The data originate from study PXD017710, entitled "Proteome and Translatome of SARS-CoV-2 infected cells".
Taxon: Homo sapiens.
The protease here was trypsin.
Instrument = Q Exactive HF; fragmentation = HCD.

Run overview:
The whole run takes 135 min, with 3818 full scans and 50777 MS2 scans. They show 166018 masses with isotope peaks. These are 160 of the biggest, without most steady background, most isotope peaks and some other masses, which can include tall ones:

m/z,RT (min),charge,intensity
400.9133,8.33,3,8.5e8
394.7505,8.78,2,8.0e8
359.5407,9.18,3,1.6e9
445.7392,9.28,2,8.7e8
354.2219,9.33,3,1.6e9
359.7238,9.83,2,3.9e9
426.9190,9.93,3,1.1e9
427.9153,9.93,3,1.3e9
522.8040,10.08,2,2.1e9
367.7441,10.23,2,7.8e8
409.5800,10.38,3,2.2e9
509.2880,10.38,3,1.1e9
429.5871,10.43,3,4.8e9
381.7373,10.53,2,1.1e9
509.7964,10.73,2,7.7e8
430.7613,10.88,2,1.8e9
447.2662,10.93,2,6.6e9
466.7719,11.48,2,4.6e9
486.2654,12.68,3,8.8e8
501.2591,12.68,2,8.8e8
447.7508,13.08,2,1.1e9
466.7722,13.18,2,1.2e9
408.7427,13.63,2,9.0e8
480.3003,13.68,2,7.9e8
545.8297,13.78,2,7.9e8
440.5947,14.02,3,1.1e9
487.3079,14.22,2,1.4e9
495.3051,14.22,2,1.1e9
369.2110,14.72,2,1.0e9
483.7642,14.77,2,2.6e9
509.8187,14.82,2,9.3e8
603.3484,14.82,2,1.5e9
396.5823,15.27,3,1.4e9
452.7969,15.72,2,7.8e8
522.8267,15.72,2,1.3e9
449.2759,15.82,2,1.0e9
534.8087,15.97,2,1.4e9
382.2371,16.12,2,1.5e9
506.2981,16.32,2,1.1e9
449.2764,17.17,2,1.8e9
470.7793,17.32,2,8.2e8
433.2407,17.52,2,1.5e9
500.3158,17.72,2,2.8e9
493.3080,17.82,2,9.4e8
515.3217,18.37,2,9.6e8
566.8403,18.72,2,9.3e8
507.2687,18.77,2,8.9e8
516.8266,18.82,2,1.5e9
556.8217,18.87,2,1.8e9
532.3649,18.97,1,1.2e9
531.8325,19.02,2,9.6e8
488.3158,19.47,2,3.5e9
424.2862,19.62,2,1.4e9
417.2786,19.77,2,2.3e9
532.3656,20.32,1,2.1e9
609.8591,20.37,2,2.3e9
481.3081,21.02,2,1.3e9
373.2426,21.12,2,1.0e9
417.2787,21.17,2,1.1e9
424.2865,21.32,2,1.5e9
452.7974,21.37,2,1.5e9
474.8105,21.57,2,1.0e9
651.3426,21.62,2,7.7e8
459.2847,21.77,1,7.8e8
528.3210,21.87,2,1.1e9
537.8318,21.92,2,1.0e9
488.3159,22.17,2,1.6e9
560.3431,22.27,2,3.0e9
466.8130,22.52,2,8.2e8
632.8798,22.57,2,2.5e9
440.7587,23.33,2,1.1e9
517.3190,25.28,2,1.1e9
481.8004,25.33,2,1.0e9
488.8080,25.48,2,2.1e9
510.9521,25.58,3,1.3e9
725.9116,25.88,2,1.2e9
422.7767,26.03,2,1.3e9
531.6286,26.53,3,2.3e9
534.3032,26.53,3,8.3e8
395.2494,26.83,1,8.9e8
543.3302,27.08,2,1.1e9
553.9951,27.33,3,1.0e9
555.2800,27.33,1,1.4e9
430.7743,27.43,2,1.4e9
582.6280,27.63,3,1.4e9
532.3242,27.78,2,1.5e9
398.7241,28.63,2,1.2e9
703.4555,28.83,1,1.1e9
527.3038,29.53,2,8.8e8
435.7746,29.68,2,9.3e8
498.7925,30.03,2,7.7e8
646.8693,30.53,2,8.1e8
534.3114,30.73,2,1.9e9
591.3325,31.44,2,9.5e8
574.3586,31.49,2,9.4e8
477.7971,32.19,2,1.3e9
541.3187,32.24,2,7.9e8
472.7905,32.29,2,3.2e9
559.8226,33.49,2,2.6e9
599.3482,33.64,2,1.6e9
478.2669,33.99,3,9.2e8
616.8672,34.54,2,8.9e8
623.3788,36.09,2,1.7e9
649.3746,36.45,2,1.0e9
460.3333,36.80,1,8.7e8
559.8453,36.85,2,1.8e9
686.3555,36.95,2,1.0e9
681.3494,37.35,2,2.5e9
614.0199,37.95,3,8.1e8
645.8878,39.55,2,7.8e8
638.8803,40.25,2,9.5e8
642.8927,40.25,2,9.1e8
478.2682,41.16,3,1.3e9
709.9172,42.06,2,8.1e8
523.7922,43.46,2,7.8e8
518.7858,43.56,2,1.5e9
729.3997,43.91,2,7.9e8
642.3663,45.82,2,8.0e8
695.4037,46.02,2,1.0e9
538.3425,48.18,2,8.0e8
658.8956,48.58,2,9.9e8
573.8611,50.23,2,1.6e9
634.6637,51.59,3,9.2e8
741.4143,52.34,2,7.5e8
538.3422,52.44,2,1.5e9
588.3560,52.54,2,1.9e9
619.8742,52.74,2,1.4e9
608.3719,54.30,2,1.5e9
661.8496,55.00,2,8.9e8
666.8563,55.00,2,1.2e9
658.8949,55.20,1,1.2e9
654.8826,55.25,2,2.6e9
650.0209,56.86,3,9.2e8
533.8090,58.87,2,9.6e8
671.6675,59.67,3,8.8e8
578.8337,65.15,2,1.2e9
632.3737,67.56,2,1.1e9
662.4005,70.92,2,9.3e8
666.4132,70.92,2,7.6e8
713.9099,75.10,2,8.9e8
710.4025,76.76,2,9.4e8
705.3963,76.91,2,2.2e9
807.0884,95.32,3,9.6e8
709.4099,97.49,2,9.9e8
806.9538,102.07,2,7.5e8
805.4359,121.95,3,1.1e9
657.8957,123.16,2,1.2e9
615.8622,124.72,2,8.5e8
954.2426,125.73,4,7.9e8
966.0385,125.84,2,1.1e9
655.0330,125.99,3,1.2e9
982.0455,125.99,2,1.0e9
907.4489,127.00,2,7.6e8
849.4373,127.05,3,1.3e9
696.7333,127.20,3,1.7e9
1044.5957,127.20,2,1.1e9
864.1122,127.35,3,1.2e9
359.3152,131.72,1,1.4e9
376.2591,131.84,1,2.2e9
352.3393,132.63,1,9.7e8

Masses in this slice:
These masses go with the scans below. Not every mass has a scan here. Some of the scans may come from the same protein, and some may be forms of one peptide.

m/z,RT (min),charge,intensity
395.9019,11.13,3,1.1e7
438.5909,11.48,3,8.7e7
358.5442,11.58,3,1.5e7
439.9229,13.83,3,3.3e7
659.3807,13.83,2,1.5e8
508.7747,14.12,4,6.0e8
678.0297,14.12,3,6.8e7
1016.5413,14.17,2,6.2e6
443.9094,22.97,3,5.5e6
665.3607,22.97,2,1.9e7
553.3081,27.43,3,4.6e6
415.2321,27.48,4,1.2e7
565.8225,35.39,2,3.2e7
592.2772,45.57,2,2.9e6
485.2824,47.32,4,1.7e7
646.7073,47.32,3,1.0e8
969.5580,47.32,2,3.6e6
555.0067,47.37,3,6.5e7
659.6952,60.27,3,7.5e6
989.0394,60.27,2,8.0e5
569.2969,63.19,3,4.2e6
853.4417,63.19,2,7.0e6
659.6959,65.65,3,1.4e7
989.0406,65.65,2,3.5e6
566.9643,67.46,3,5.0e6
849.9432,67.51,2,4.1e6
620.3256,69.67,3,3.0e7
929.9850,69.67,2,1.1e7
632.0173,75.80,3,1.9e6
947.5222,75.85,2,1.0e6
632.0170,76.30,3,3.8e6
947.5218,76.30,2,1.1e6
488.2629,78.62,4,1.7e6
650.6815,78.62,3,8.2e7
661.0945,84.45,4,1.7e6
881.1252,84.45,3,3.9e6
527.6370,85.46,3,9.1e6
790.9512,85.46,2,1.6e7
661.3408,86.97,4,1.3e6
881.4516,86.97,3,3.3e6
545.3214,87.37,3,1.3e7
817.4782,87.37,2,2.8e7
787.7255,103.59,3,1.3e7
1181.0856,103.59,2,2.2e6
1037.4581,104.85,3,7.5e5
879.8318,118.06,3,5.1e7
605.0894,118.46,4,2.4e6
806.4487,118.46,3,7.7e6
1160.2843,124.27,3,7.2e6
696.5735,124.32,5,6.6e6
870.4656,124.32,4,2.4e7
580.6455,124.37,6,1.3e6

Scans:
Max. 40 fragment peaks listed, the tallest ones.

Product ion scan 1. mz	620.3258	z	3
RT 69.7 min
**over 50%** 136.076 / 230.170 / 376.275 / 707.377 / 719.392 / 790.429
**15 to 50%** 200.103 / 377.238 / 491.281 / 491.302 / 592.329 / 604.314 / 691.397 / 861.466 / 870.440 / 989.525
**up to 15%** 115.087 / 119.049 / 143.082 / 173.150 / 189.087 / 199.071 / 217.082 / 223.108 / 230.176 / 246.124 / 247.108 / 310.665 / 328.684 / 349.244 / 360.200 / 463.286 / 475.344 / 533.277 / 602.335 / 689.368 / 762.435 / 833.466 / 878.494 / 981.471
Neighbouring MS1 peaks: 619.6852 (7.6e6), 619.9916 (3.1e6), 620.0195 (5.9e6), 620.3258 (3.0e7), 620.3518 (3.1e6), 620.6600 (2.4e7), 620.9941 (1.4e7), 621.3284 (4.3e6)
Matched peaks: 115.087 (internal AA-CO) | 136.076 (Y immonium) | 143.082 (internal AA) | 189.087 (internal SE-CO) | 199.071 (internal SE-H2O) | 200.103 (internal AQ) | 217.082 (internal SE) | 230.170 (cleaved tag) | 349.244 (a1) | 376.275 (y1) | 377.238 (b1) | 463.286 (a2) | 491.281 (b2) | 491.302 (y2) | 592.329 (a3) | 602.335 (y3-H2O) | 689.368 (y4-H2O) | 691.397 (a4) | 707.377 (y4) | 719.392 (b4) | 762.435 (a5) | 790.429 (b5) | 833.466 (a6) | 861.466 (b6) | 870.440 (y5) | 981.471 (y6-NH3) | 989.525 (b7)
Candidate: (+229.16)-FNEVAAQYSEDK(+229.16) [99%]

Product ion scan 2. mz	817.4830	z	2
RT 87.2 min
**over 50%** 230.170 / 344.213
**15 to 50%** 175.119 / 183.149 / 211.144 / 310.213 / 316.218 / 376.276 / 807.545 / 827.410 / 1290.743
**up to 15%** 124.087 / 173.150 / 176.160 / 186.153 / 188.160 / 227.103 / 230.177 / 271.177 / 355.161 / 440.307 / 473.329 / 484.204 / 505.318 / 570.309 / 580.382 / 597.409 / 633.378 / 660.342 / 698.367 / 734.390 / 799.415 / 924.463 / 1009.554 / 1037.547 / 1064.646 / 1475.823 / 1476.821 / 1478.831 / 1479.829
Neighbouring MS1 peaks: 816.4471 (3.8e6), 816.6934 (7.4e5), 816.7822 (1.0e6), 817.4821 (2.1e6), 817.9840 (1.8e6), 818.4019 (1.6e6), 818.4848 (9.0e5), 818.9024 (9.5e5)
Matched peaks: 175.119 (y1) | 183.149 (internal PI-CO) | 211.144 (internal PI) | 227.103 (internal PE) | 230.170 (cleaved tag) | 271.177 (y2-NH3) | 310.213 (internal PIV) | 316.218 (a1) | 344.213 (b1) | 355.161 (internal PEQ) | 484.204 (internal PEQE) | 570.309 (b3) | 580.382 (y5-NH3) | 597.409 (y5) | 698.367 (b4) | 799.415 (a5) | 807.545 (y7) | 827.410 (b5) | 924.463 (b6) | 1009.554 (a7) | 1037.547 (b7) | 1064.646 (y9) | 1290.743 (y11)
Candidate: (+229.16)-NPEQEPIPIVLR [90%]

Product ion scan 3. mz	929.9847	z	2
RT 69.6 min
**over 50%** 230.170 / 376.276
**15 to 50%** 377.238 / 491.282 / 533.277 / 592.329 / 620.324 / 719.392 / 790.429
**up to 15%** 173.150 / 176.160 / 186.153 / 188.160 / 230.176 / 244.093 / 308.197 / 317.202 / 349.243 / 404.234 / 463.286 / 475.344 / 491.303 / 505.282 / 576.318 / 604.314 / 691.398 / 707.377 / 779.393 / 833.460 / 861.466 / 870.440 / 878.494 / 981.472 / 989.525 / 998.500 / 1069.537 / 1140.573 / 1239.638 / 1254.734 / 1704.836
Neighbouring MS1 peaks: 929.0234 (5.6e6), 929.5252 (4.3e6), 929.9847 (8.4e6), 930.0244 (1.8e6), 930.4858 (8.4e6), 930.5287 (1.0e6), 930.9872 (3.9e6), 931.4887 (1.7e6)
Same neutral mass as scan 1, in a different charge state and at about the same time. Recurring here: that scan's b4, b5, b6, b7, y1, y2, y4 and y5.
Matched peaks: 230.170 (cleaved tag) | 244.093 (internal NE) | 349.243 (a1) | 376.276 (y1) | 377.238 (b1) | 463.286 (a2) | 491.282 (b2) | 491.303 (y2) | 592.329 (a3) | 620.324 (b3) | 691.398 (a4) | 707.377 (y4) | 719.392 (b4) | 790.429 (b5) | 861.466 (b6) | 870.440 (y5) | 981.472 (y6-NH3) | 989.525 (b7) | 998.500 (y6) | 1069.537 (y7) | 1140.573 (y8)
Candidate: (+229.16)-FNEVAAQYSEDK(+229.16) [99%]

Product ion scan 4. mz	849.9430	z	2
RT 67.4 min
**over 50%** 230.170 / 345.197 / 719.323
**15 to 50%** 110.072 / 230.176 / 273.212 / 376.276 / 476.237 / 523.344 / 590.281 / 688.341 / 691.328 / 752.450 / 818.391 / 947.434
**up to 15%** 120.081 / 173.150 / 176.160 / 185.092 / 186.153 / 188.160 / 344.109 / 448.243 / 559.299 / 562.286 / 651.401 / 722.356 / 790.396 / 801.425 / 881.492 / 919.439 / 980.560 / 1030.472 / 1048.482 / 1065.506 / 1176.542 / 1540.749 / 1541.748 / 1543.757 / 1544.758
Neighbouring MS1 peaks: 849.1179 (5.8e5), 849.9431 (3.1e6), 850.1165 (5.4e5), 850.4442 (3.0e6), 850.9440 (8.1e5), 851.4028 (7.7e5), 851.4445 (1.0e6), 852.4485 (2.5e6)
Matched peaks: 120.081 (F immonium) | 230.170 (cleaved tag) | 345.197 (b1) | 376.276 (y1) | 448.243 (a2) | 476.237 (b2) | 523.344 (y2) | 562.286 (a3) | 590.281 (b3) | 651.401 (y3) | 691.328 (a4) | 719.323 (b4) | 752.450 (y4) | 790.396 (a5) | 818.391 (b5) | 881.492 (y5) | 919.439 (a6) | 947.434 (b6) | 980.560 (y6) | 1030.472 (b7-H2O) | 1048.482 (b7) | 1176.542 (b8)
Candidate: (+229.16)-DMNEVETQFK(+229.16) [99%]

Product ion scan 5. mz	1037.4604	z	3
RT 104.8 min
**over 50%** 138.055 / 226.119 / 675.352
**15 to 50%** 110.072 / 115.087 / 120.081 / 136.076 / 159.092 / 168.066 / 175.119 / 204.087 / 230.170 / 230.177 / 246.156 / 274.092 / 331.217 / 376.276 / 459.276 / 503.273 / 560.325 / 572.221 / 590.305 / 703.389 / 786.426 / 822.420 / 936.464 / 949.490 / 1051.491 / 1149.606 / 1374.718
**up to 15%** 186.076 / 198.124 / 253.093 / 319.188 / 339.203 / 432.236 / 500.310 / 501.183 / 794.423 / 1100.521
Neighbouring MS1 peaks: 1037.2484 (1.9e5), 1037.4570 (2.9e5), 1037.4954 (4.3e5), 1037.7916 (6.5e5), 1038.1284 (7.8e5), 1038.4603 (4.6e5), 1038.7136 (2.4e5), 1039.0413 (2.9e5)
Matched peaks: 120.081 (F immonium) | 136.076 (Y immonium) | 159.092 (W immonium) | 175.119 (y1) | 198.124 (internal PQ-CO) | 226.119 (internal PQ) | 230.170 (cleaved tag) | 246.156 (y2) | 331.217 (b1) | 339.203 (internal PQI) | 432.236 (y3) | 459.276 (b2) | 503.273 (y4) | 560.325 (b3) | 590.305 (y5) | 675.352 (b4) | 703.389 (y6) | 786.426 (y7-CH4SO) | 794.423 (a5) | 822.420 (b5) | 936.464 (b6) | 949.490 (y8-CH4SO) | 1051.491 (b7) | 1100.521 (y9) | 1149.606 (y10-CH4SO) | 1374.718 (y12-CH4SO)
Candidate: (+229.16)-TQTDFNDM(+15.99)EDDDPQISYM(+15.99)ISAWAR [99%]

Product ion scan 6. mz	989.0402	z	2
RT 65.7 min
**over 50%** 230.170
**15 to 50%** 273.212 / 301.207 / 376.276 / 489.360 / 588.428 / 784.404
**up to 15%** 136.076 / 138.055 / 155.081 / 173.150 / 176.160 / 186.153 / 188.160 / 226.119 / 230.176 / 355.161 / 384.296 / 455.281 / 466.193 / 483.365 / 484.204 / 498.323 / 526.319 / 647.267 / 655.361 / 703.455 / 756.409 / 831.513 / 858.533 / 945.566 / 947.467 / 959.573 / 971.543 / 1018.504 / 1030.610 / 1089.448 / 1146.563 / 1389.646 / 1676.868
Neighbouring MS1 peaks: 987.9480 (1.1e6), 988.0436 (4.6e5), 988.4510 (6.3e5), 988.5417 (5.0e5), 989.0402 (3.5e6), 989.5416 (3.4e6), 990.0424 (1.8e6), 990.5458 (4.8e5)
Matched peaks: 136.076 (Y immonium) | 155.081 (internal PG) | 226.119 (internal PGA) | 230.170 (cleaved tag) | 273.212 (a1) | 301.207 (b1) | 355.161 (internal PGAE) | 376.276 (y1) | 455.281 (b3) | 484.204 (internal PGAEE) | 489.360 (y2) | 498.323 (a4) | 526.319 (b4) | 588.428 (y3) | 647.267 (internal PGAEEY) | 655.361 (b5) | 703.455 (y4) | 756.409 (a6) | 784.404 (b6) | 831.513 (y5) | 947.467 (b7) | 959.573 (y6) | 1018.504 (b8) | 1030.610 (y7) | 1146.563 (b9) | 1389.646 (b11) | 1676.868 (y13)
Candidate: (+229.16)-APGAEEYAQQDVLK(+229.16) [99%]

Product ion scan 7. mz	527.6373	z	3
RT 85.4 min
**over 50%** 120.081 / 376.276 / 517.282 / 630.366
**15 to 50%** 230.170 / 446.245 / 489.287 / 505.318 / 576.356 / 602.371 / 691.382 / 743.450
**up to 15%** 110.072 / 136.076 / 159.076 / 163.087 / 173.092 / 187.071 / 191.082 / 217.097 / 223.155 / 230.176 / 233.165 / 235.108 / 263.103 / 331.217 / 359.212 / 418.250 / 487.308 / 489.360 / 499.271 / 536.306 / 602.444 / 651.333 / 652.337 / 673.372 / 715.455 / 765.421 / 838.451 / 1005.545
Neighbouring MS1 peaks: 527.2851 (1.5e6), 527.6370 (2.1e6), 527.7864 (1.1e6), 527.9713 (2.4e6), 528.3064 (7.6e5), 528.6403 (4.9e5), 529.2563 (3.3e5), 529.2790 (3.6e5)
Matched peaks: 120.081 (F immonium) | 159.076 (internal SA) | 187.071 (internal DA) | 230.170 (cleaved tag) | 235.108 (internal FD-CO) | 263.103 (internal FD) | 331.217 (a1) | 359.212 (b1) | 376.276 (y1) | 418.250 (a2) | 446.245 (b2) | 487.308 (y2-H2O) | 489.287 (a3) | 499.271 (b3-H2O) | 505.318 (y2) | 517.282 (b3) | 576.356 (y3) | 602.371 (a4) | 630.366 (b4) | 673.372 (y4-H2O) | 691.382 (y4) | 715.455 (a5) | 743.450 (b5) | 838.451 (y5) | 1005.545 (b7)
Candidate: (+229.16)-ESALLFDAEK(+229.16) [99%]

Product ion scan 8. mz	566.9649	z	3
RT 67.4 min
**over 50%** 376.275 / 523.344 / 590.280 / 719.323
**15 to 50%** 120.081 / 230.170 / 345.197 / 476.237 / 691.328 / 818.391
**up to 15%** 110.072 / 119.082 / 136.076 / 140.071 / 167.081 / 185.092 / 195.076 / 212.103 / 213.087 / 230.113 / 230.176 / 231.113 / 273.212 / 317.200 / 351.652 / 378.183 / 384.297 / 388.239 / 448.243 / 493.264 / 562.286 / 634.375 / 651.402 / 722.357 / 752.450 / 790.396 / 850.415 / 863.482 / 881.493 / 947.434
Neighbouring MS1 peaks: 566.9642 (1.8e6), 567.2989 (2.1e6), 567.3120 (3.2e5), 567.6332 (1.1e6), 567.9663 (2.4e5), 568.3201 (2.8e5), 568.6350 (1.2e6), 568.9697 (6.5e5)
Same neutral mass as scan 4, in a different charge state and at about the same time. Shared peaks include that scan's b4, b5, b6, y1, y2, y3, y4 and y5.
Matched peaks: 120.081 (F immonium) | 212.103 (internal TQ-H2O) | 230.113 (internal TQ) | 230.170 (cleaved tag) | 317.200 (a1) | 345.197 (b1) | 376.275 (y1) | 448.243 (a2) | 476.237 (b2) | 523.344 (y2) | 562.286 (a3) | 590.280 (b3) | 634.375 (y3-NH3) | 651.402 (y3) | 691.328 (a4) | 719.323 (b4) | 752.450 (y4) | 790.396 (a5) | 818.391 (b5) | 863.482 (y5-H2O) | 881.493 (y5) | 947.434 (b6)
Candidate: (+229.16)-DMNEVETQFK(+229.16) [99%]

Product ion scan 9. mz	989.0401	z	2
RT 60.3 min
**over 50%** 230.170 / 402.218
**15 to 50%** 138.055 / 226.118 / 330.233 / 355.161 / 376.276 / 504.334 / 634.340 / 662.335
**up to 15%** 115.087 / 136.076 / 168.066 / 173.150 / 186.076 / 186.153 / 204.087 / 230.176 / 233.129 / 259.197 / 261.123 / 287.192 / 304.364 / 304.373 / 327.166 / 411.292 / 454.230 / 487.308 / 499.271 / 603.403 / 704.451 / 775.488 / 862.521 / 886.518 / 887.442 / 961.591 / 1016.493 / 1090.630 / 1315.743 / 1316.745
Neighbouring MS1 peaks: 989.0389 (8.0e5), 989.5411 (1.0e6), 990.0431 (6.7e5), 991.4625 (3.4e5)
Matched peaks: 136.076 (Y immonium) | 226.118 (internal PQ) | 230.170 (cleaved tag) | 233.129 (internal PY-CO) | 259.197 (a1) | 261.123 (internal PY) | 287.192 (b1) | 355.161 (internal PQE) | 376.276 (y1) | 402.218 (b2) | 454.230 (internal PQEV) | 487.308 (y2-NH3) | 499.271 (b3) | 504.334 (y2) | 603.403 (y3) | 634.340 (a4) | 662.335 (b4) | 704.451 (y4) | 775.488 (y5) | 862.521 (y6) | 887.442 (b6) | 961.591 (y7) | 1016.493 (b7) | 1090.630 (y8) | 1315.743 (y10) | 1316.745 (y10 isotope)
Candidate: (+229.16)-GDPYPQEVSATVQK(+229.16) [99%]

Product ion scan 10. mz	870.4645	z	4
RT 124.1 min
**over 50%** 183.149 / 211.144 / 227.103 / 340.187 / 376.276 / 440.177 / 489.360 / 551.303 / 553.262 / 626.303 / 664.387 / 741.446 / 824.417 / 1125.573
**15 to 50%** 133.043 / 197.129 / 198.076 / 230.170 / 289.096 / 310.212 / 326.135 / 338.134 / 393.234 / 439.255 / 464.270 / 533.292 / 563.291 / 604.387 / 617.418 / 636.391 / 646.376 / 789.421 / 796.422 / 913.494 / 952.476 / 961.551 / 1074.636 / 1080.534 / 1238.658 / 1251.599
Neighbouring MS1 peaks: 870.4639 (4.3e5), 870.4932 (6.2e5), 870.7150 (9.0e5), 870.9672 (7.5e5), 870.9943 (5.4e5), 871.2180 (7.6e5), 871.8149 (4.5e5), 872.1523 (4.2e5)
Matched peaks: 133.043 (C(cam) immonium) | 183.149 (internal PI-CO) | 197.129 (internal VP) | 211.144 (internal PI) | 227.103 (internal EP) | 230.170 (cleaved tag) | 289.096 (internal C(+57.02)Q) | 310.212 (internal IVP) | 340.187 (internal PEI) | 376.276 (y1) | 393.234 (b1) | 439.255 (internal PIVE) | 464.270 (b2) | 489.360 (y2) | 533.292 (b3-H2O) | 551.303 (b3) | 563.291 (y8++) | 604.387 (y3) | 636.391 (a4) | 646.376 (b4-H2O) | 664.387 (b4) | 741.446 (y4) | 789.421 (y12++) | 796.422 (a5) | 824.417 (b5) | 913.494 (y6) | 952.476 (b6) | 1080.534 (b7) | 1125.573 (y8) | 1238.658 (y9) | 1251.599 (b9)
Candidate: (+229.16)-YASIC(+57.02)QQNGIVPIVEPEILPDGDHDLK(+229.16) [99%]

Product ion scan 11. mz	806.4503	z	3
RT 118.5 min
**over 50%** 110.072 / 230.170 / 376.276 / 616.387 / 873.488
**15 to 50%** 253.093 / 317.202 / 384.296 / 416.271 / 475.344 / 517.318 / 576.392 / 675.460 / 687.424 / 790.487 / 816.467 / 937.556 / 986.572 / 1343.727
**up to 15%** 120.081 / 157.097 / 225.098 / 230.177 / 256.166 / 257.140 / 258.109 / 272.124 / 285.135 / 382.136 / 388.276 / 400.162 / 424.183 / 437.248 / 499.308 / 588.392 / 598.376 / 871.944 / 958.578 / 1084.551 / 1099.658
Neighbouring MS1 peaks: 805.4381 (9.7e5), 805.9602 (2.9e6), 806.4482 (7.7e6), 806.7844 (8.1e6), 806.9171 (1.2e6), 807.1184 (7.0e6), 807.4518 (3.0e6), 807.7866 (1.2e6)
Matched peaks: 110.072 (H immonium) | 120.081 (F immonium) | 225.098 (internal DH-CO) | 230.170 (cleaved tag) | 253.093 (internal DH) | 257.140 (internal HF-CO) | 258.109 (internal AEG) | 285.135 (internal HF) | 317.202 (b1) | 376.276 (y1) | 382.136 (internal EDH) | 388.276 (a2) | 400.162 (internal DHF) | 416.271 (b2) | 475.344 (y2) | 499.308 (b3-H2O) | 517.318 (b3) | 576.392 (y3) | 588.392 (a4) | 598.376 (b4-H2O) | 616.387 (b4) | 675.460 (y4) | 687.424 (b5) | 790.487 (y5) | 816.467 (b6) | 871.944 (b14++) | 873.488 (b7) | 937.556 (y6) | 958.578 (a8) | 986.572 (b8) | 1099.658 (b9) | 1343.727 (b11)
Candidate: (+229.16)-SVTVAEGLIEDHFDVTVK(+229.16) [99%]

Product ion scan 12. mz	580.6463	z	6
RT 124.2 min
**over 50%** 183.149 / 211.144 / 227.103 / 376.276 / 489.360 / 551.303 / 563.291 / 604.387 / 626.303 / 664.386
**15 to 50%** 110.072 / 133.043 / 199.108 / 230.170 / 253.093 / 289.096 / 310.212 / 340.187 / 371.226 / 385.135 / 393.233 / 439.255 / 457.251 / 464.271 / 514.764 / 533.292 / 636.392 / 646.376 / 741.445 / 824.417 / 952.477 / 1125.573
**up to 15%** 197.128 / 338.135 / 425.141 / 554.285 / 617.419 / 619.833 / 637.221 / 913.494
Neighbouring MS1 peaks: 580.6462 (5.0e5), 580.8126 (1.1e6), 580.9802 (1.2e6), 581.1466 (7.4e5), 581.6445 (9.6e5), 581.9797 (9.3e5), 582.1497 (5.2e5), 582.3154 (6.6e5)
The same neutral mass as scan 10, at another charge and at about the same time. Recurring here: scan 10's b6, y1, y2, y3, y4, y6, y8 and y8++.
Matched peaks: 110.072 (H immonium) | 133.043 (C(cam) immonium) | 183.149 (internal PI-CO) | 197.128 (internal VP) | 199.108 (internal EP-CO) | 211.144 (internal PI) | 227.103 (internal EP) | 230.170 (cleaved tag) | 253.093 (internal DH) | 289.096 (internal C(+57.02)Q) | 310.212 (internal IVP) | 340.187 (internal PEI) | 371.226 (y4++) | 376.276 (y1) | 385.135 (internal PDGD) | 393.233 (b1) | 425.141 (internal DGDH) | 439.255 (internal PIVE) | 457.251 (y6++) | 464.271 (b2) | 489.360 (y2) | 514.764 (y7++) | 533.292 (b3-H2O) | 551.303 (b3) | 554.285 (y8-H2O++) | 563.291 (y8++) | 604.387 (y3) | 619.833 (y9++) | 636.392 (a4) | 637.221 (internal PDGDHD) | 646.376 (b4-H2O) | 664.386 (b4) | 741.445 (y4) | 824.417 (b5) | 913.494 (y6) | 952.477 (b6) | 1125.573 (y8)
Candidate: (+229.16)-YASIC(+57.02)QQNGIVPIVEPEILPDGDHDLK(+229.16) [99%]

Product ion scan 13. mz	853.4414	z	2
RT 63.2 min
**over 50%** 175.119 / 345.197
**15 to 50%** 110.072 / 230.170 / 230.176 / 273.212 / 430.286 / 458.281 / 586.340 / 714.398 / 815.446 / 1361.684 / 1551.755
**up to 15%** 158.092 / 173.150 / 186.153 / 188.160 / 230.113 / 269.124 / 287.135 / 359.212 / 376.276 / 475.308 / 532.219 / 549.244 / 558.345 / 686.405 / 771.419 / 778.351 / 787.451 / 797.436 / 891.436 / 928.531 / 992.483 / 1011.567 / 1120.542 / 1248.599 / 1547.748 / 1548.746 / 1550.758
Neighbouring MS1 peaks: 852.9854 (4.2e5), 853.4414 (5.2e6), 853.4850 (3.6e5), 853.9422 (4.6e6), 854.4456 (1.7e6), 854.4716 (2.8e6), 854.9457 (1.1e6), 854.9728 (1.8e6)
Matched peaks: 158.092 (y1-NH3) | 175.119 (y1) | 230.113 (internal QT) | 230.170 (cleaved tag) | 287.135 (y2-NH3) | 345.197 (b1) | 430.286 (a2) | 458.281 (b2) | 532.219 (y4-NH3) | 549.244 (y4) | 558.345 (a3) | 586.340 (b3) | 686.405 (a4) | 714.398 (b4) | 778.351 (y6) | 787.451 (a5) | 797.436 (b5-H2O) | 815.446 (b5) | 891.436 (y7) | 928.531 (b6) | 992.483 (y8) | 1011.567 (b7-H2O) | 1120.542 (y9) | 1248.599 (y10) | 1361.684 (y11)
Candidate: (+229.16)-DIQQTLTQNMER [99%]

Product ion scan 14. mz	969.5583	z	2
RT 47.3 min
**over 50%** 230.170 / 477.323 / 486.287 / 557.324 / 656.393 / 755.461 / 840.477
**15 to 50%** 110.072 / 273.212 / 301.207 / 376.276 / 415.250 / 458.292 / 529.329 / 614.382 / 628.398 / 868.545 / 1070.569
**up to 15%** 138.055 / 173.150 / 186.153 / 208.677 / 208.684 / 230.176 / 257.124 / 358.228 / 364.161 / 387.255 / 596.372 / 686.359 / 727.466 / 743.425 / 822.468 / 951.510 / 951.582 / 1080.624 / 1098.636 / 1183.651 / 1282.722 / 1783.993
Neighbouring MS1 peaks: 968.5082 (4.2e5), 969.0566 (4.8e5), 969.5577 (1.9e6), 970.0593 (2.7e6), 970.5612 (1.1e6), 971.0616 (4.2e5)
Matched peaks: 110.072 (H immonium) | 230.170 (cleaved tag) | 257.124 (internal GGAA) | 273.212 (a1) | 301.207 (b1) | 358.228 (b2) | 364.161 (internal PEH) | 376.276 (y1) | 387.255 (a3) | 415.250 (b3) | 458.292 (a4) | 477.323 (y2) | 486.287 (b4) | 529.329 (a5) | 557.324 (b5) | 596.372 (y3-H2O) | 614.382 (y3) | 628.398 (a6) | 656.393 (b6) | 727.466 (a7) | 743.425 (y4) | 755.461 (b7) | 822.468 (y5-H2O) | 840.477 (y5) | 868.545 (b8) | 951.510 (y6-H2O) | 951.582 (b9-H2O) | 1070.569 (y7) | 1080.624 (b10-H2O) | 1098.636 (b10) | 1183.651 (y8) | 1282.722 (y9)
Candidate: (+229.16)-AGGAAVVITEPEHTK(+229.16) [99%]

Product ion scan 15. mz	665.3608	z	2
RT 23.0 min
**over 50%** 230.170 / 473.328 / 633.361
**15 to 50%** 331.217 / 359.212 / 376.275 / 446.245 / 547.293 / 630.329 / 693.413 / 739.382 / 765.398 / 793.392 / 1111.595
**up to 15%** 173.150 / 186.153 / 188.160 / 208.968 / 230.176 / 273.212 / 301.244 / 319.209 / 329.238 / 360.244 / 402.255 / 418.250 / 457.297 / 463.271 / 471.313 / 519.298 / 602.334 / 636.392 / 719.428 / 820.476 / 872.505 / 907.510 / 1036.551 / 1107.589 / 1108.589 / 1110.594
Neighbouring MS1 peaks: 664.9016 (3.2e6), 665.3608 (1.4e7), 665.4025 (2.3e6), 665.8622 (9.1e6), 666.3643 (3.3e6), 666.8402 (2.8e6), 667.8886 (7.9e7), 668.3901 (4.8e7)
Matched peaks: 230.170 (cleaved tag) | 331.217 (a1) | 359.212 (b1) | 376.275 (y1) | 418.250 (a2) | 446.245 (b2) | 473.328 (y2) | 519.298 (a3) | 547.293 (b3) | 630.329 (b4-CH4SO) | 633.361 (precursor-CH4SO++) | 636.392 (y3) | 719.428 (y4-CH4SO) | 793.392 (b5-CH4SO) | 820.476 (y5-CH4SO) | 907.510 (y6-CH4SO)
Candidate: (+229.16)-ESTM(+15.99)YPK(+229.16) [99%]

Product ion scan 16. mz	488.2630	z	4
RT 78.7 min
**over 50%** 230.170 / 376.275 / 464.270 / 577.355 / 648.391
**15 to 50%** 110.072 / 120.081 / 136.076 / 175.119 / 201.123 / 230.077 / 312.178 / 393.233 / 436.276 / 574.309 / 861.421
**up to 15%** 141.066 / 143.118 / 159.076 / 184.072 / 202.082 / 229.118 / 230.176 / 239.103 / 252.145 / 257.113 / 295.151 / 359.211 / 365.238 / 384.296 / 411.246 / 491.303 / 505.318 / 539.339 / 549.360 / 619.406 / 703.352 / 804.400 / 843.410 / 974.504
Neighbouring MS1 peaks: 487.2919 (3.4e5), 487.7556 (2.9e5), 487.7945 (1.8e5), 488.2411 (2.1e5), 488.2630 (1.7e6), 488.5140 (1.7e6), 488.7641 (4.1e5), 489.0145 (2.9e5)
Matched peaks: 110.072 (H immonium) | 136.076 (Y immonium) | 141.066 (internal GT-H2O) | 159.076 (internal GT) | 175.119 (y1) | 201.123 (internal DL-CO) | 202.082 (internal ND-CO) | 229.118 (internal DL) | 230.077 (internal ND) | 230.170 (cleaved tag) | 295.151 (y2-NH3) | 312.178 (y2) | 365.238 (a1) | 393.233 (b1) | 411.246 (y3) | 436.276 (a2) | 464.270 (b2) | 549.360 (a3) | 574.309 (y4) | 577.355 (b3) | 648.391 (b4) | 703.352 (y5) | 804.400 (y6) | 843.410 (y7-H2O) | 861.421 (y7) | 974.504 (y8)
Candidate: (+229.16)-YAIAVNDLGTEYVHR [99%]

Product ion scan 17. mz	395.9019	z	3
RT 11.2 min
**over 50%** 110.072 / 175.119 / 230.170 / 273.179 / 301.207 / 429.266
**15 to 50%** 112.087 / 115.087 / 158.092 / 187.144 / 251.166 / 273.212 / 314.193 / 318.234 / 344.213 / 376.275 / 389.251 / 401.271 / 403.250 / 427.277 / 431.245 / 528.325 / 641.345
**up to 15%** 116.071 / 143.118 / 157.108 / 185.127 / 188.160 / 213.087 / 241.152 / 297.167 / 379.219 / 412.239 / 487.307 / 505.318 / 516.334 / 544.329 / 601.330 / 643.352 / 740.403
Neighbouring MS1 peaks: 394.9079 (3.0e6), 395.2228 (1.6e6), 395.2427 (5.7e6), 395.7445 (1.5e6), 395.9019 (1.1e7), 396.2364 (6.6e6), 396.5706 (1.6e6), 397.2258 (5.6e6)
Matched peaks: 112.087 (R-NH3 immonium) | 157.108 (y1-H2O) | 158.092 (y1-NH3) | 175.119 (y1) | 213.087 (internal PD) | 230.170 (cleaved tag) | 273.179 (y4++) | 273.212 (a1) | 301.207 (b1) | 314.193 (y2-NH3) | 379.219 (y6++) | 401.271 (a2) | 412.239 (b2-NH3) | 427.277 (y3-NH3) | 429.266 (b2) | 528.325 (y4-NH3) | 641.345 (b4) | 643.352 (y5-NH3) | 740.403 (y6-NH3)
Candidate: (+229.16)-AQPDTLRR [99%]

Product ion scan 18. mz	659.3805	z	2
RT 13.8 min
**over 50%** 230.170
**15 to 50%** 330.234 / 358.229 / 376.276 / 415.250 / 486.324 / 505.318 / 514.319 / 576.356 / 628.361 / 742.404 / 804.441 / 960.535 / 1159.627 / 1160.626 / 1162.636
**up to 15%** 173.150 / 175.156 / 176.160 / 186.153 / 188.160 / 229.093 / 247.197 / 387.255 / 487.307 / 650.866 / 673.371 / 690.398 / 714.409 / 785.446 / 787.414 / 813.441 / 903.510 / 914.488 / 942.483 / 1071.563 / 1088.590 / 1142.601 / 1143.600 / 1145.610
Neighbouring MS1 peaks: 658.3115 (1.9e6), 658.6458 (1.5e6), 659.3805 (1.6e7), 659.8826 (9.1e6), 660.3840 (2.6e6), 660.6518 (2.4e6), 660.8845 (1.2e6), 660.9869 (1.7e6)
Matched peaks: 229.093 (internal NN) | 230.170 (cleaved tag) | 330.234 (a1) | 358.229 (b1) | 376.276 (y1) | 387.255 (a2) | 415.250 (b2) | 486.324 (a3) | 487.307 (y2-H2O) | 505.318 (y2) | 514.319 (b3) | 576.356 (y3) | 628.361 (b4) | 650.866 (precursor-NH3++) | 673.371 (y4-NH3) | 690.398 (y4) | 714.409 (a5) | 742.404 (b5) | 785.446 (a6) | 787.414 (y5-NH3) | 804.441 (y5) | 813.441 (b6) | 903.510 (y6) | 914.488 (a7) | 942.483 (b7) | 960.535 (y7)
Candidate: (+229.16)-QGVNNAEK(+229.16) [99%]

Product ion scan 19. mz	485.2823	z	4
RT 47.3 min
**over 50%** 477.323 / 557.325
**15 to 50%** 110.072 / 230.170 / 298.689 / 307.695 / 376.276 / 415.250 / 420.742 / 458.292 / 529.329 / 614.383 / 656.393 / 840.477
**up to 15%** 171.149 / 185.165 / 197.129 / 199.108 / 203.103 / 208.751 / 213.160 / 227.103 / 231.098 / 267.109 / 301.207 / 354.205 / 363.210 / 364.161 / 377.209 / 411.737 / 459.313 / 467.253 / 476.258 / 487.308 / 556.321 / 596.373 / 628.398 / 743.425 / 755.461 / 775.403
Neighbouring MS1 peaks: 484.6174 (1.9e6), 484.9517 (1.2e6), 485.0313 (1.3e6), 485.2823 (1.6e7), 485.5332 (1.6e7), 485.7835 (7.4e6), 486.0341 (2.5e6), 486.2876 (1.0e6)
Same neutral mass as scan 14, at another charge and at about the same time. The peaks in common include that scan's b5, b6, b7, y1, y2, y3, y4 and y5.
Matched peaks: 110.072 (H immonium) | 185.165 (internal VI-CO) | 199.108 (internal EP-CO) | 203.103 (internal TE-CO) | 213.160 (internal VI) | 227.103 (internal EP) | 230.170 (cleaved tag) | 231.098 (internal TE) | 267.109 (internal EH) | 298.689 (y3-H2O++) | 301.207 (b1) | 307.695 (y3++) | 363.210 (y4-H2O++) | 364.161 (internal PEH) | 376.276 (y1) | 411.737 (y5-H2O++) | 415.250 (b3) | 420.742 (y5++) | 459.313 (y2-H2O) | 476.258 (y6-H2O++) | 477.323 (y2) | 529.329 (a5) | 557.325 (b5) | 596.373 (y3-H2O) | 614.383 (y3) | 628.398 (a6) | 656.393 (b6) | 743.425 (y4) | 755.461 (b7) | 840.477 (y5)
Candidate: (+229.16)-AGGAAVVITEPEHTK(+229.16) [99%]

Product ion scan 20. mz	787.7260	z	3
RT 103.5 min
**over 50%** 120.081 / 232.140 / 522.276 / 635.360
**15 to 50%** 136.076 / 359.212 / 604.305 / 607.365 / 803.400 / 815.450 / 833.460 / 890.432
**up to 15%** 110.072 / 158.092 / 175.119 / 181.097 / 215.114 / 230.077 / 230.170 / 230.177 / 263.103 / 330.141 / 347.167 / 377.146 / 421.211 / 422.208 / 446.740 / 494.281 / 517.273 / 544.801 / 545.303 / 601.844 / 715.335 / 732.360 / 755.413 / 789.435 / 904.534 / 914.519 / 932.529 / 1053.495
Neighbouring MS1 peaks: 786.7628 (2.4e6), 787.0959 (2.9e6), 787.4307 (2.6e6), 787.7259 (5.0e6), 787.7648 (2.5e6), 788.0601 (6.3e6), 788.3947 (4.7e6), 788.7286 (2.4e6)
Matched peaks: 120.081 (F immonium) | 136.076 (Y immonium) | 158.092 (y1-NH3) | 175.119 (y1) | 215.114 (y2-NH3) | 230.077 (internal DN) | 230.170 (cleaved tag) | 232.140 (y2) | 263.103 (internal FD) | 330.141 (y3-NH3) | 347.167 (y3) | 359.212 (b1) | 377.146 (internal FDN) | 494.281 (a2) | 517.273 (y5) | 522.276 (b2) | 604.305 (y6) | 607.365 (a3) | 635.360 (b3) | 715.335 (y7-NH3) | 732.360 (y7) | 803.400 (y8) | 815.450 (b5-H2O) | 833.460 (b5) | 890.432 (y9) | 904.534 (a6) | 914.519 (b6-H2O) | 932.529 (b6) | 1053.495 (y10)
Candidate: (+229.16)-EYIPTVFDNYSAQSAVDGR [99%]

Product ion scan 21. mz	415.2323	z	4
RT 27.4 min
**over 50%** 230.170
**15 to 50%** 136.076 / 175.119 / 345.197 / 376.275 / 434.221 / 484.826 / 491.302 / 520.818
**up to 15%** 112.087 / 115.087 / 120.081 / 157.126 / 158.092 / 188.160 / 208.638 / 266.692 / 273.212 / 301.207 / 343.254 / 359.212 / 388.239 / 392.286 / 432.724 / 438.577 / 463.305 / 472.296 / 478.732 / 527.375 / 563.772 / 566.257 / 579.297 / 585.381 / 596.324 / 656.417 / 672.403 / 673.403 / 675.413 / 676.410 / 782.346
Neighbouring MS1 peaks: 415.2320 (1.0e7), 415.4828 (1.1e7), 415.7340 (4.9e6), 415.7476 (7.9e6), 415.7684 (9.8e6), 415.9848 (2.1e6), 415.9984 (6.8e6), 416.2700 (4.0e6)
Matched peaks: 112.087 (R-NH3 immonium) | 120.081 (F immonium) | 136.076 (Y immonium) | 230.170 (cleaved tag) | 266.692 (y2++) | 345.197 (b1) | 376.275 (y1) | 388.239 (a2) | 432.724 (b5++) | 438.577 (y8+++) | 563.772 (b7++) | 579.297 (b3)
Candidate: (+229.16)-DAYREFDRK(+229.16) [99%]

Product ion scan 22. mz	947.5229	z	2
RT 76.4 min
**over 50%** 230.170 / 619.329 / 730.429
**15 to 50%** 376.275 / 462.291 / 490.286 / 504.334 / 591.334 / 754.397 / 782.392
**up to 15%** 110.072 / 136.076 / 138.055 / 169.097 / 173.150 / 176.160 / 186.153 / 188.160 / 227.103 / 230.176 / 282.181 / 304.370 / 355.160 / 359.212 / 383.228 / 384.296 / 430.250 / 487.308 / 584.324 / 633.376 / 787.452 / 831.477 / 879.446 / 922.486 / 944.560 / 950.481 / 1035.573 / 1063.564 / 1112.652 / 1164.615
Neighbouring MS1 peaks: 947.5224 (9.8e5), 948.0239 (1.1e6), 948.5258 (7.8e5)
Matched peaks: 136.076 (Y immonium) | 169.097 (internal PA) | 227.103 (internal PE) | 230.170 (cleaved tag) | 282.181 (internal PAL) | 355.160 (internal PEQ) | 376.275 (y1) | 383.228 (internal PALT) | 462.291 (a2) | 487.308 (y2-NH3) | 490.286 (b2) | 504.334 (y2) | 591.334 (a3) | 619.329 (b3) | 633.376 (y3) | 730.429 (y4) | 754.397 (a4) | 782.392 (b4) | 831.477 (y5) | 879.446 (b5) | 922.486 (a6) | 944.560 (y6) | 950.481 (b6) | 1035.573 (a7) | 1063.564 (b7) | 1112.652 (y8) | 1164.615 (b8)
Candidate: (+229.16)-PYQ(+0.98)YPALTPEQK(+229.16) [99%]

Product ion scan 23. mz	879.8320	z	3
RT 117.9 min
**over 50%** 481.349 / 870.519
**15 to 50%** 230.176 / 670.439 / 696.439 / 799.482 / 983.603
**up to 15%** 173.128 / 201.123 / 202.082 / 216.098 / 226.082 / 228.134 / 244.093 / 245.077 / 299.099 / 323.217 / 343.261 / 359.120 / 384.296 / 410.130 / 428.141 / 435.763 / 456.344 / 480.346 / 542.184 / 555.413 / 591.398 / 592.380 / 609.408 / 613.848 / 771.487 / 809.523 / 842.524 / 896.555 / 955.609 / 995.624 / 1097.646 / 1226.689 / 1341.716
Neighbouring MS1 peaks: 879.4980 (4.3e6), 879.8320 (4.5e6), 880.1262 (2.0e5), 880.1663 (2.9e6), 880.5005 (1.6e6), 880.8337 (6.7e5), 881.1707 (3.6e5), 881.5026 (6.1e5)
Matched peaks: no assignments
Candidate: none found

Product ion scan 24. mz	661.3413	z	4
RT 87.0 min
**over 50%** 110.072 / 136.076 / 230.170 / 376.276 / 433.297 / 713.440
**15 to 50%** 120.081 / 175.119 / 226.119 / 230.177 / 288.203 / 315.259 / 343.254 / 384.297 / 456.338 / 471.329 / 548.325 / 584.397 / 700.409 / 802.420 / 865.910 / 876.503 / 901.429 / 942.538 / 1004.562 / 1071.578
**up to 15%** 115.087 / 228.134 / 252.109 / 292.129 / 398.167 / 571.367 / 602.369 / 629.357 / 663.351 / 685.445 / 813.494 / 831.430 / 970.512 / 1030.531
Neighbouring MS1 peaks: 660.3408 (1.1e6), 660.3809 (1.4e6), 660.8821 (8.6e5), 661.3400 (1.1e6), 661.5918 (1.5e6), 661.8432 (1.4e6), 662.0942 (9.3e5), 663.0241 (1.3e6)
Matched peaks: 136.076 (Y immonium) | 226.119 (internal PQ) | 228.134 (internal QV) | 230.170 (cleaved tag) | 292.129 (internal YQ) | 315.259 (a1) | 343.254 (b1) | 376.276 (y1) | 398.167 (internal PQGD) | 433.297 (y2) | 456.338 (b2) | 548.325 (y3) | 584.397 (b3) | 663.351 (y4) | 685.445 (a4) | 713.440 (b4) | 876.503 (b5) | 1004.562 (b6)
Candidate: (+229.16)-ILQEYQVQYTPQGDSDN(+0.98)GK(+229.16) [99%]

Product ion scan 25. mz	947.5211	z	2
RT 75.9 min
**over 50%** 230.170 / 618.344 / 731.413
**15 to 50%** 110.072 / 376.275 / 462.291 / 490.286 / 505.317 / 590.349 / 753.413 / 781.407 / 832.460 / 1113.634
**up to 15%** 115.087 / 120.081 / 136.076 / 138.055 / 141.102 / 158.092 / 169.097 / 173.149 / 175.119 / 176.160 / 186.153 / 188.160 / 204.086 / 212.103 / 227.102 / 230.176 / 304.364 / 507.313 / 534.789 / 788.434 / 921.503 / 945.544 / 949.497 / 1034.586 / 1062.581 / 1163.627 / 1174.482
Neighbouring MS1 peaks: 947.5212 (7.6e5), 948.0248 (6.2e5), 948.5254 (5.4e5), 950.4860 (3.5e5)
Matched peaks: 136.076 (Y immonium) | 141.102 (internal PA-CO) | 169.097 (internal PA) | 227.102 (internal PE) | 230.170 (cleaved tag) | 376.275 (y1) | 462.291 (a2) | 490.286 (b2) | 505.317 (y2) | 590.349 (a3) | 618.344 (b3) | 731.413 (y4) | 753.413 (a4) | 781.407 (b4) | 832.460 (y5) | 921.503 (a6) | 945.544 (y6) | 949.497 (b6) | 1034.586 (a7) | 1062.581 (b7) | 1113.634 (y8) | 1163.627 (b8)
Candidate: (+229.16)-PYQYPALTPEQ(+0.98)K(+229.16) [99%]

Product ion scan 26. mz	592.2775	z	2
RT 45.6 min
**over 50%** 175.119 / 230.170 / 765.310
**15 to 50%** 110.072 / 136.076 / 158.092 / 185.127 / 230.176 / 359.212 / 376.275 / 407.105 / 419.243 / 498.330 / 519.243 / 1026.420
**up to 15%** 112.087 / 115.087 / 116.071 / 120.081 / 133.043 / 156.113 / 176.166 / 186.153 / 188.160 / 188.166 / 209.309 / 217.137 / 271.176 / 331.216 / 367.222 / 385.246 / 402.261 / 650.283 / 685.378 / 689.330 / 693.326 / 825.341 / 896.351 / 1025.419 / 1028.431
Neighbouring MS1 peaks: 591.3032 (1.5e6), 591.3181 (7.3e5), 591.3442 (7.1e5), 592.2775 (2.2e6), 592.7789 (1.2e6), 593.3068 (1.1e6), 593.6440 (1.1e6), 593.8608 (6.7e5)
Matched peaks: 112.087 (R-NH3 immonium) | 133.043 (C(cam) immonium) | 158.092 (y1-NH3) | 175.119 (y1) | 230.170 (cleaved tag) | 271.176 (y2-NH3) | 331.216 (a1) | 359.212 (b1) | 407.105 (internal C(+57.02)MD) | 419.243 (y3) | 519.243 (b2) | 650.283 (b3) | 765.310 (b4) | 825.341 (y6) | 896.351 (b5)
Candidate: (+229.16)-EC(+57.02)MDMLR [99%]

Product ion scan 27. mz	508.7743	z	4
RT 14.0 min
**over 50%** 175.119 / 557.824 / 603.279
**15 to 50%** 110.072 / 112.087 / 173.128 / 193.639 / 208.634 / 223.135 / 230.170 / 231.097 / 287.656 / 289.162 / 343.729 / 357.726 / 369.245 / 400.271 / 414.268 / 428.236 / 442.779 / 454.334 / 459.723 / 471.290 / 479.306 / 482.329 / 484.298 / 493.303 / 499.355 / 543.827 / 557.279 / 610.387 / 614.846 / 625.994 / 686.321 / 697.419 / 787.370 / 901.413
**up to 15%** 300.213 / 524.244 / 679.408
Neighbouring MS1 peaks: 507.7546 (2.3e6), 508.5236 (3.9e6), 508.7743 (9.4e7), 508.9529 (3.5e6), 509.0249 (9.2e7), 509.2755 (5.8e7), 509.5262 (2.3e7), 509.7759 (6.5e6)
Matched peaks: 112.087 (R-NH3 immonium) | 175.119 (y1) | 193.639 (b1++) | 223.135 (y3++) | 230.170 (cleaved tag) | 231.097 (internal TE) | 287.656 (y4++) | 357.726 (b4++) | 414.268 (b5++) | 428.236 (y3-NH3) | 442.779 (b6++) | 459.723 (y7++) | 482.329 (b2-NH3) | 484.298 (b7-H2O++) | 493.303 (b7++) | 499.355 (b2) | 524.244 (y8++) | 557.279 (y4-NH3) | 557.824 (b8++) | 603.279 (y10++) | 610.387 (b3-NH3) | 614.846 (b9++) | 686.321 (y5-NH3) | 697.419 (b4-NH3) | 787.370 (y6-NH3) | 901.413 (y7-NH3)
Candidate: (+229.16)-RLQSIGTENTEENRR [99%]

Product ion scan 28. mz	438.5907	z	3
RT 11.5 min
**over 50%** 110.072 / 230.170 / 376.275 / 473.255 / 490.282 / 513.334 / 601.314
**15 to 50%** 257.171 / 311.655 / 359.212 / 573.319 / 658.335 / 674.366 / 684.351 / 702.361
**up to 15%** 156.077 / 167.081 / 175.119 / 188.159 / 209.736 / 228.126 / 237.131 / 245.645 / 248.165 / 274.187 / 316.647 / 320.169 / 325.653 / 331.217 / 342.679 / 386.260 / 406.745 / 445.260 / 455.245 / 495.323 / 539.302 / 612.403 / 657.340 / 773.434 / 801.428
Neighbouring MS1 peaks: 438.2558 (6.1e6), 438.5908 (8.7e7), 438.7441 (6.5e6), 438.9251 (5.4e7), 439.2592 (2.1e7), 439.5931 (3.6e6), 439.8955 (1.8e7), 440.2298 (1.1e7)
Matched peaks: 110.072 (H immonium) | 230.170 (cleaved tag) | 257.171 (y2++) | 331.217 (a1) | 359.212 (b1) | 376.275 (y1) | 445.260 (a2) | 455.245 (b2-H2O) | 473.255 (b2) | 495.323 (y2-H2O) | 513.334 (y2) | 573.319 (a3) | 601.314 (b3) | 612.403 (y3) | 674.366 (a4) | 684.351 (b4-H2O) | 702.361 (b4) | 773.434 (a5) | 801.428 (b5)
Candidate: (+229.16)-ENQTVHK(+229.16) [99%]

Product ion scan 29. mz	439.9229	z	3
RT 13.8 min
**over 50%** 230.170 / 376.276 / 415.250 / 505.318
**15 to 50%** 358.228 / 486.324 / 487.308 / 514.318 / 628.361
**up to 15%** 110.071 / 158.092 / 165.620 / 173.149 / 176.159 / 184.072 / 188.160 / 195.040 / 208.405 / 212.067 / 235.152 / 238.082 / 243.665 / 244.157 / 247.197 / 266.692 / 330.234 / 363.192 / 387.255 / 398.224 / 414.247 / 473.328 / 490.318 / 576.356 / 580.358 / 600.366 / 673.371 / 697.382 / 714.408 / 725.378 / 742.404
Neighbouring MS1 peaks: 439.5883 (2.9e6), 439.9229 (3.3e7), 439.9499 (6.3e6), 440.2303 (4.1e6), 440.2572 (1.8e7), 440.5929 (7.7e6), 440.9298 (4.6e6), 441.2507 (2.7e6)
The same neutral mass as scan 18, in a different charge state and at about the same time. The peaks in common include that scan's b1, b2, b3, b4, b5, y1, y2 and y3.
Matched peaks: 230.170 (cleaved tag) | 244.157 (y2-H2O++) | 330.234 (a1) | 358.228 (b1) | 376.276 (y1) | 387.255 (a2) | 398.224 (b2-NH3) | 415.250 (b2) | 486.324 (a3) | 487.308 (y2-H2O) | 505.318 (y2) | 514.318 (b3) | 576.356 (y3) | 600.366 (a4) | 628.361 (b4) | 673.371 (y4-NH3) | 714.408 (a5) | 725.378 (b5-NH3) | 742.404 (b5)
Candidate: (+229.16)-QGVNNAEK(+229.16) [99%]

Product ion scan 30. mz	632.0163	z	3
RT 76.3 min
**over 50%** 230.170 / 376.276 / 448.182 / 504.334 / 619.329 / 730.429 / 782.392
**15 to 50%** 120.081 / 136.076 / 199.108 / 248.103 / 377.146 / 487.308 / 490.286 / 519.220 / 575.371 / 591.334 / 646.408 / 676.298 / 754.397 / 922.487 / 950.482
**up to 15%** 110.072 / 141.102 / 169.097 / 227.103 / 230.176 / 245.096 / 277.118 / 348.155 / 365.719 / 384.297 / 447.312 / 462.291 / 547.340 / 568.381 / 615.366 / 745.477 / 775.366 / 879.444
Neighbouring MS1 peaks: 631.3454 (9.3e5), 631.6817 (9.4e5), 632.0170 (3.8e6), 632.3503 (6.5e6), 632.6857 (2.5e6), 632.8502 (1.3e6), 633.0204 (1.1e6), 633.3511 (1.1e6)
Same neutral mass as scan 22, in a different charge state and at about the same time. Shared peaks include that scan's b2, b3, b4, b5, b6, y1, y2 and y4.
Matched peaks: 136.076 (Y immonium) | 141.102 (internal PA-CO) | 169.097 (internal PA) | 199.108 (internal TP) | 227.103 (internal PE) | 230.170 (cleaved tag) | 365.719 (y4++) | 376.276 (y1) | 462.291 (a2) | 487.308 (y2-NH3) | 490.286 (b2) | 504.334 (y2) | 591.334 (a3) | 615.366 (y3-H2O) | 619.329 (b3) | 730.429 (y4) | 754.397 (a4) | 782.392 (b4) | 879.444 (b5) | 922.487 (a6) | 950.482 (b6)
Candidate: (+229.16)-PYQ(+0.98)YPALTPEQK(+229.16) [99%]

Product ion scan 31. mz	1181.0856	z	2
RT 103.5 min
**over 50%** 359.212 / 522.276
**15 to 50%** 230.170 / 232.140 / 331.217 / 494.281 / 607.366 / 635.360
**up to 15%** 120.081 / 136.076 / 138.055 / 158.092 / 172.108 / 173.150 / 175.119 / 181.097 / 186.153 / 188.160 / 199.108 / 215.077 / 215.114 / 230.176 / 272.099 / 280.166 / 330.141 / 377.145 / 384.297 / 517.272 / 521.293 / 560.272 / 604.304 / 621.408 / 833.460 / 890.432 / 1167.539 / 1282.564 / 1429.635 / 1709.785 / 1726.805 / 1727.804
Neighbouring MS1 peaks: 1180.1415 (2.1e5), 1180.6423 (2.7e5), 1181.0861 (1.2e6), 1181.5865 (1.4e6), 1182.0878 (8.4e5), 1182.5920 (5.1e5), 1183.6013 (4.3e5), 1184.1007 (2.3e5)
Same neutral mass as scan 20, in a different charge state and at about the same time. The peaks in common include that scan's b2, b3, b5, y1, y2, y5, y6 and y9.
Matched peaks: 120.081 (F immonium) | 136.076 (Y immonium) | 158.092 (y1-NH3) | 175.119 (y1) | 181.097 (internal PT-H2O) | 199.108 (internal PT) | 215.114 (y2-NH3) | 230.170 (cleaved tag) | 232.140 (y2) | 330.141 (y3-NH3) | 331.217 (a1) | 359.212 (b1) | 377.145 (internal FDN) | 494.281 (a2) | 517.272 (y5) | 522.276 (b2) | 560.272 (internal PTVFD) | 604.304 (y6) | 607.366 (a3) | 635.360 (b3) | 833.460 (b5) | 890.432 (y9) | 1167.539 (y11) | 1282.564 (y12) | 1429.635 (y13) | 1709.785 (y16-NH3) | 1726.805 (y16) | 1727.804 (y16 isotope)
Candidate: (+229.16)-EYIPTVFDNYSAQSAVDGR [99%]

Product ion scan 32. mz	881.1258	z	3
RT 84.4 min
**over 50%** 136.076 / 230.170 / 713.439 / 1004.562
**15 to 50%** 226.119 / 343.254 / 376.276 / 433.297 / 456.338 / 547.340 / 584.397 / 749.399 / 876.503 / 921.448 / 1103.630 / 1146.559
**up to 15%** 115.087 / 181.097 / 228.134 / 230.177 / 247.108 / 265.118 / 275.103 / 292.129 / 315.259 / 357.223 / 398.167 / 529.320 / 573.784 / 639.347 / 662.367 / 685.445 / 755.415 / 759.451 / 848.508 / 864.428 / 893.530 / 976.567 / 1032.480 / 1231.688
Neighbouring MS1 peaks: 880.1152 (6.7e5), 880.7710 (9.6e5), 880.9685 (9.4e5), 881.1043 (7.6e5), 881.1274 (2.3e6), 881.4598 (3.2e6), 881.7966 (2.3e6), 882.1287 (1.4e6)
Compared with scan 24, the neutral mass is about 0.98 Da lighter. Recurring here: scan 24's b1, b2, b3, b4, b5, b6, y1 and y2. Moved by the same mass: that scan's y3 to 547.340, y4 to 662.367.
Matched peaks: 136.076 (Y immonium) | 226.119 (internal PQ) | 228.134 (internal QV) | 230.170 (cleaved tag) | 247.108 (internal YT-H2O) | 265.118 (internal YT) | 292.129 (internal YQ) | 315.259 (a1) | 343.254 (b1) | 376.276 (y1) | 398.167 (internal PQGD) | 433.297 (y2) | 456.338 (b2) | 547.340 (y3) | 573.784 (y9++) | 584.397 (b3) | 662.367 (y4) | 685.445 (a4) | 713.439 (b4) | 749.399 (y5) | 848.508 (a5) | 864.428 (y6) | 876.503 (b5) | 921.448 (y7) | 976.567 (a6) | 1004.562 (b6) | 1032.480 (y8-NH3) | 1103.630 (b7) | 1146.559 (y9) | 1231.688 (b8)
Candidate: (+229.16)-ILQEYQVQYTPQGDSDNGK(+229.16) [99%]

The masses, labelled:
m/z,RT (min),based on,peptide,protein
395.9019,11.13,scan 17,(+229.16)-AQPDTLRR,RHOG
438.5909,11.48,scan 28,(+229.16)-ENQTVHK(+229.16),GLS
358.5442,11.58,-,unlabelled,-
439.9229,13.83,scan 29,(+229.16)-QGVNNAEK(+229.16),GLS
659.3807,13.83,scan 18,(+229.16)-QGVNNAEK(+229.16),GLS
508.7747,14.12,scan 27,(+229.16)-RLQSIGTENTEENRR,ALDOA
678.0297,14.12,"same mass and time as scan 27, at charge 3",(+229.16)-RLQSIGTENTEENRR,ALDOA
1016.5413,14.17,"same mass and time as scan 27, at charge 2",(+229.16)-RLQSIGTENTEENRR,ALDOA
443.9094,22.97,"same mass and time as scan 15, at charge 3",(+229.16)-ESTM(+15.99)YPK(+229.16),RCC2
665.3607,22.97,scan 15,(+229.16)-ESTM(+15.99)YPK(+229.16),RCC2
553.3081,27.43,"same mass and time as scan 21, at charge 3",(+229.16)-DAYREFDRK(+229.16),ARHGAP1
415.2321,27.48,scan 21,(+229.16)-DAYREFDRK(+229.16),ARHGAP1
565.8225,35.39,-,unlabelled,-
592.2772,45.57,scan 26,(+229.16)-EC(+57.02)MDMLR,GLS
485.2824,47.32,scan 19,(+229.16)-AGGAAVVITEPEHTK(+229.16),RCC2
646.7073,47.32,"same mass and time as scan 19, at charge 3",(+229.16)-AGGAAVVITEPEHTK(+229.16),RCC2
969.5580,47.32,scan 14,(+229.16)-AGGAAVVITEPEHTK(+229.16),RCC2
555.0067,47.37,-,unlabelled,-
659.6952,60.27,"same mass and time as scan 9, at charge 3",(+229.16)-GDPYPQEVSATVQK(+229.16),FECH
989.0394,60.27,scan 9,(+229.16)-GDPYPQEVSATVQK(+229.16),FECH
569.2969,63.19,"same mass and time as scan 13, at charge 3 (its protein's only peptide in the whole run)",(+229.16)-DIQQTLTQNMER,XPO5 (rests on one peptide)
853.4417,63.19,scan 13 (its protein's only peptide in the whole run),(+229.16)-DIQQTLTQNMER,XPO5 (rests on one peptide)
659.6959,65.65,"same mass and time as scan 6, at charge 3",(+229.16)-APGAEEYAQQDVLK(+229.16),CNP
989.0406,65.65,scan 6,(+229.16)-APGAEEYAQQDVLK(+229.16),CNP
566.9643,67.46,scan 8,(+229.16)-DMNEVETQFK(+229.16),ERAP1
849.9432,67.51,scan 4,(+229.16)-DMNEVETQFK(+229.16),ERAP1
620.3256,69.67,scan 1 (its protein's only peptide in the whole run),(+229.16)-FNEVAAQYSEDK(+229.16),PIN4 (rests on one peptide)
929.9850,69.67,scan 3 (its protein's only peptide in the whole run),(+229.16)-FNEVAAQYSEDK(+229.16),PIN4 (rests on one peptide)
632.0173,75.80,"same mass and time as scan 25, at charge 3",(+229.16)-PYQYPALTPEQ(+0.98)K(+229.16),ALDOA
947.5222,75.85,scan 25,(+229.16)-PYQYPALTPEQ(+0.98)K(+229.16),ALDOA
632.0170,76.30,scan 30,(+229.16)-PYQ(+0.98)YPALTPEQK(+229.16),ALDOA
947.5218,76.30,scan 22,(+229.16)-PYQ(+0.98)YPALTPEQK(+229.16),ALDOA
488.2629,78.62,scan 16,(+229.16)-YAIAVNDLGTEYVHR,GLS
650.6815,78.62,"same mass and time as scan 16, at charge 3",(+229.16)-YAIAVNDLGTEYVHR,GLS
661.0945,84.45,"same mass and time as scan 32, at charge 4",(+229.16)-ILQEYQVQYTPQGDSDNGK(+229.16),GLS
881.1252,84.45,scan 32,(+229.16)-ILQEYQVQYTPQGDSDNGK(+229.16),GLS
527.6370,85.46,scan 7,(+229.16)-ESALLFDAEK(+229.16),ERAP1
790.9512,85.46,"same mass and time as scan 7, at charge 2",(+229.16)-ESALLFDAEK(+229.16),ERAP1
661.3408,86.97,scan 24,(+229.16)-ILQEYQVQYTPQGDSDN(+0.98)GK(+229.16),GLS
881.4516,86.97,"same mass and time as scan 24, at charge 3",(+229.16)-ILQEYQVQYTPQGDSDN(+0.98)GK(+229.16),GLS
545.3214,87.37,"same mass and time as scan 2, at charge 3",(+229.16)-NPEQEPIPIVLR,ARHGAP1
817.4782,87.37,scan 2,(+229.16)-NPEQEPIPIVLR,ARHGAP1
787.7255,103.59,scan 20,(+229.16)-EYIPTVFDNYSAQSAVDGR,RHOG
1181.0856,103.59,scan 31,(+229.16)-EYIPTVFDNYSAQSAVDGR,RHOG
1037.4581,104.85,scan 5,(+229.16)-TQTDFNDM(+15.99)EDDDPQISYM(+15.99)ISAWAR,IPO5
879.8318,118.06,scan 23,unlabelled,-
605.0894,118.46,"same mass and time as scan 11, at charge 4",(+229.16)-SVTVAEGLIEDHFDVTVK(+229.16),ERAP1
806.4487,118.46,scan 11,(+229.16)-SVTVAEGLIEDHFDVTVK(+229.16),ERAP1
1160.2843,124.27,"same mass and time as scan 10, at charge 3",(+229.16)-YASIC(+57.02)QQNGIVPIVEPEILPDGDHDLK(+229.16),ALDOA (or a close relative)
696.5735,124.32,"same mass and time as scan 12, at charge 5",(+229.16)-YASIC(+57.02)QQNGIVPIVEPEILPDGDHDLK(+229.16),ALDOA (or a close relative)
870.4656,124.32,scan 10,(+229.16)-YASIC(+57.02)QQNGIVPIVEPEILPDGDHDLK(+229.16),ALDOA (or a close relative)
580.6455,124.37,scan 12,(+229.16)-YASIC(+57.02)QQNGIVPIVEPEILPDGDHDLK(+229.16),ALDOA (or a close relative)

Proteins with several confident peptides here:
- Scans 2 and 21: 2 peptides of Rho GTPase-activating protein 1 (ARHGAP1, Q07960). These scans cover residues 142-150 and 253-264 of its 439 residues.
- Scans 4, 7, 8 and 11: 3 peptides of Endoplasmic reticulum aminopeptidase 1 (ERAP1, Q9NZ08). These scans cover residues 224-241, 329-338 and 691-700 of its 941 residues.
- Scans 10, 12, 22, 25, 27 and 30: 3 peptides of Fructose-bisphosphate aldolase A (ALDOA, P04075). These scans cover residues 2-13, 43-57 and 174-200 of its 364 residues. 1 of the peptides could also come from a close relative.
- Scans 14, 15 and 19: 2 peptides of Protein RCC2 (RCC2, Q9P258). These scans cover residues 78-92 and 416-422 of its 522 residues.
- Scans 16, 18, 24, 26, 28, 29 and 32: 5 peptides of Glutaminase kidney isoform, mitochondrial (GLS, O94925). These scans cover residues 177-183, 293-307, 347-354 and 638-663 of its 669 residues.
- Scans 17, 20 and 31: 2 peptides of Rho-related GTP-binding protein RhoG (RHOG, P84095). These scans cover residues 31-49 and 121-128 of its 191 residues.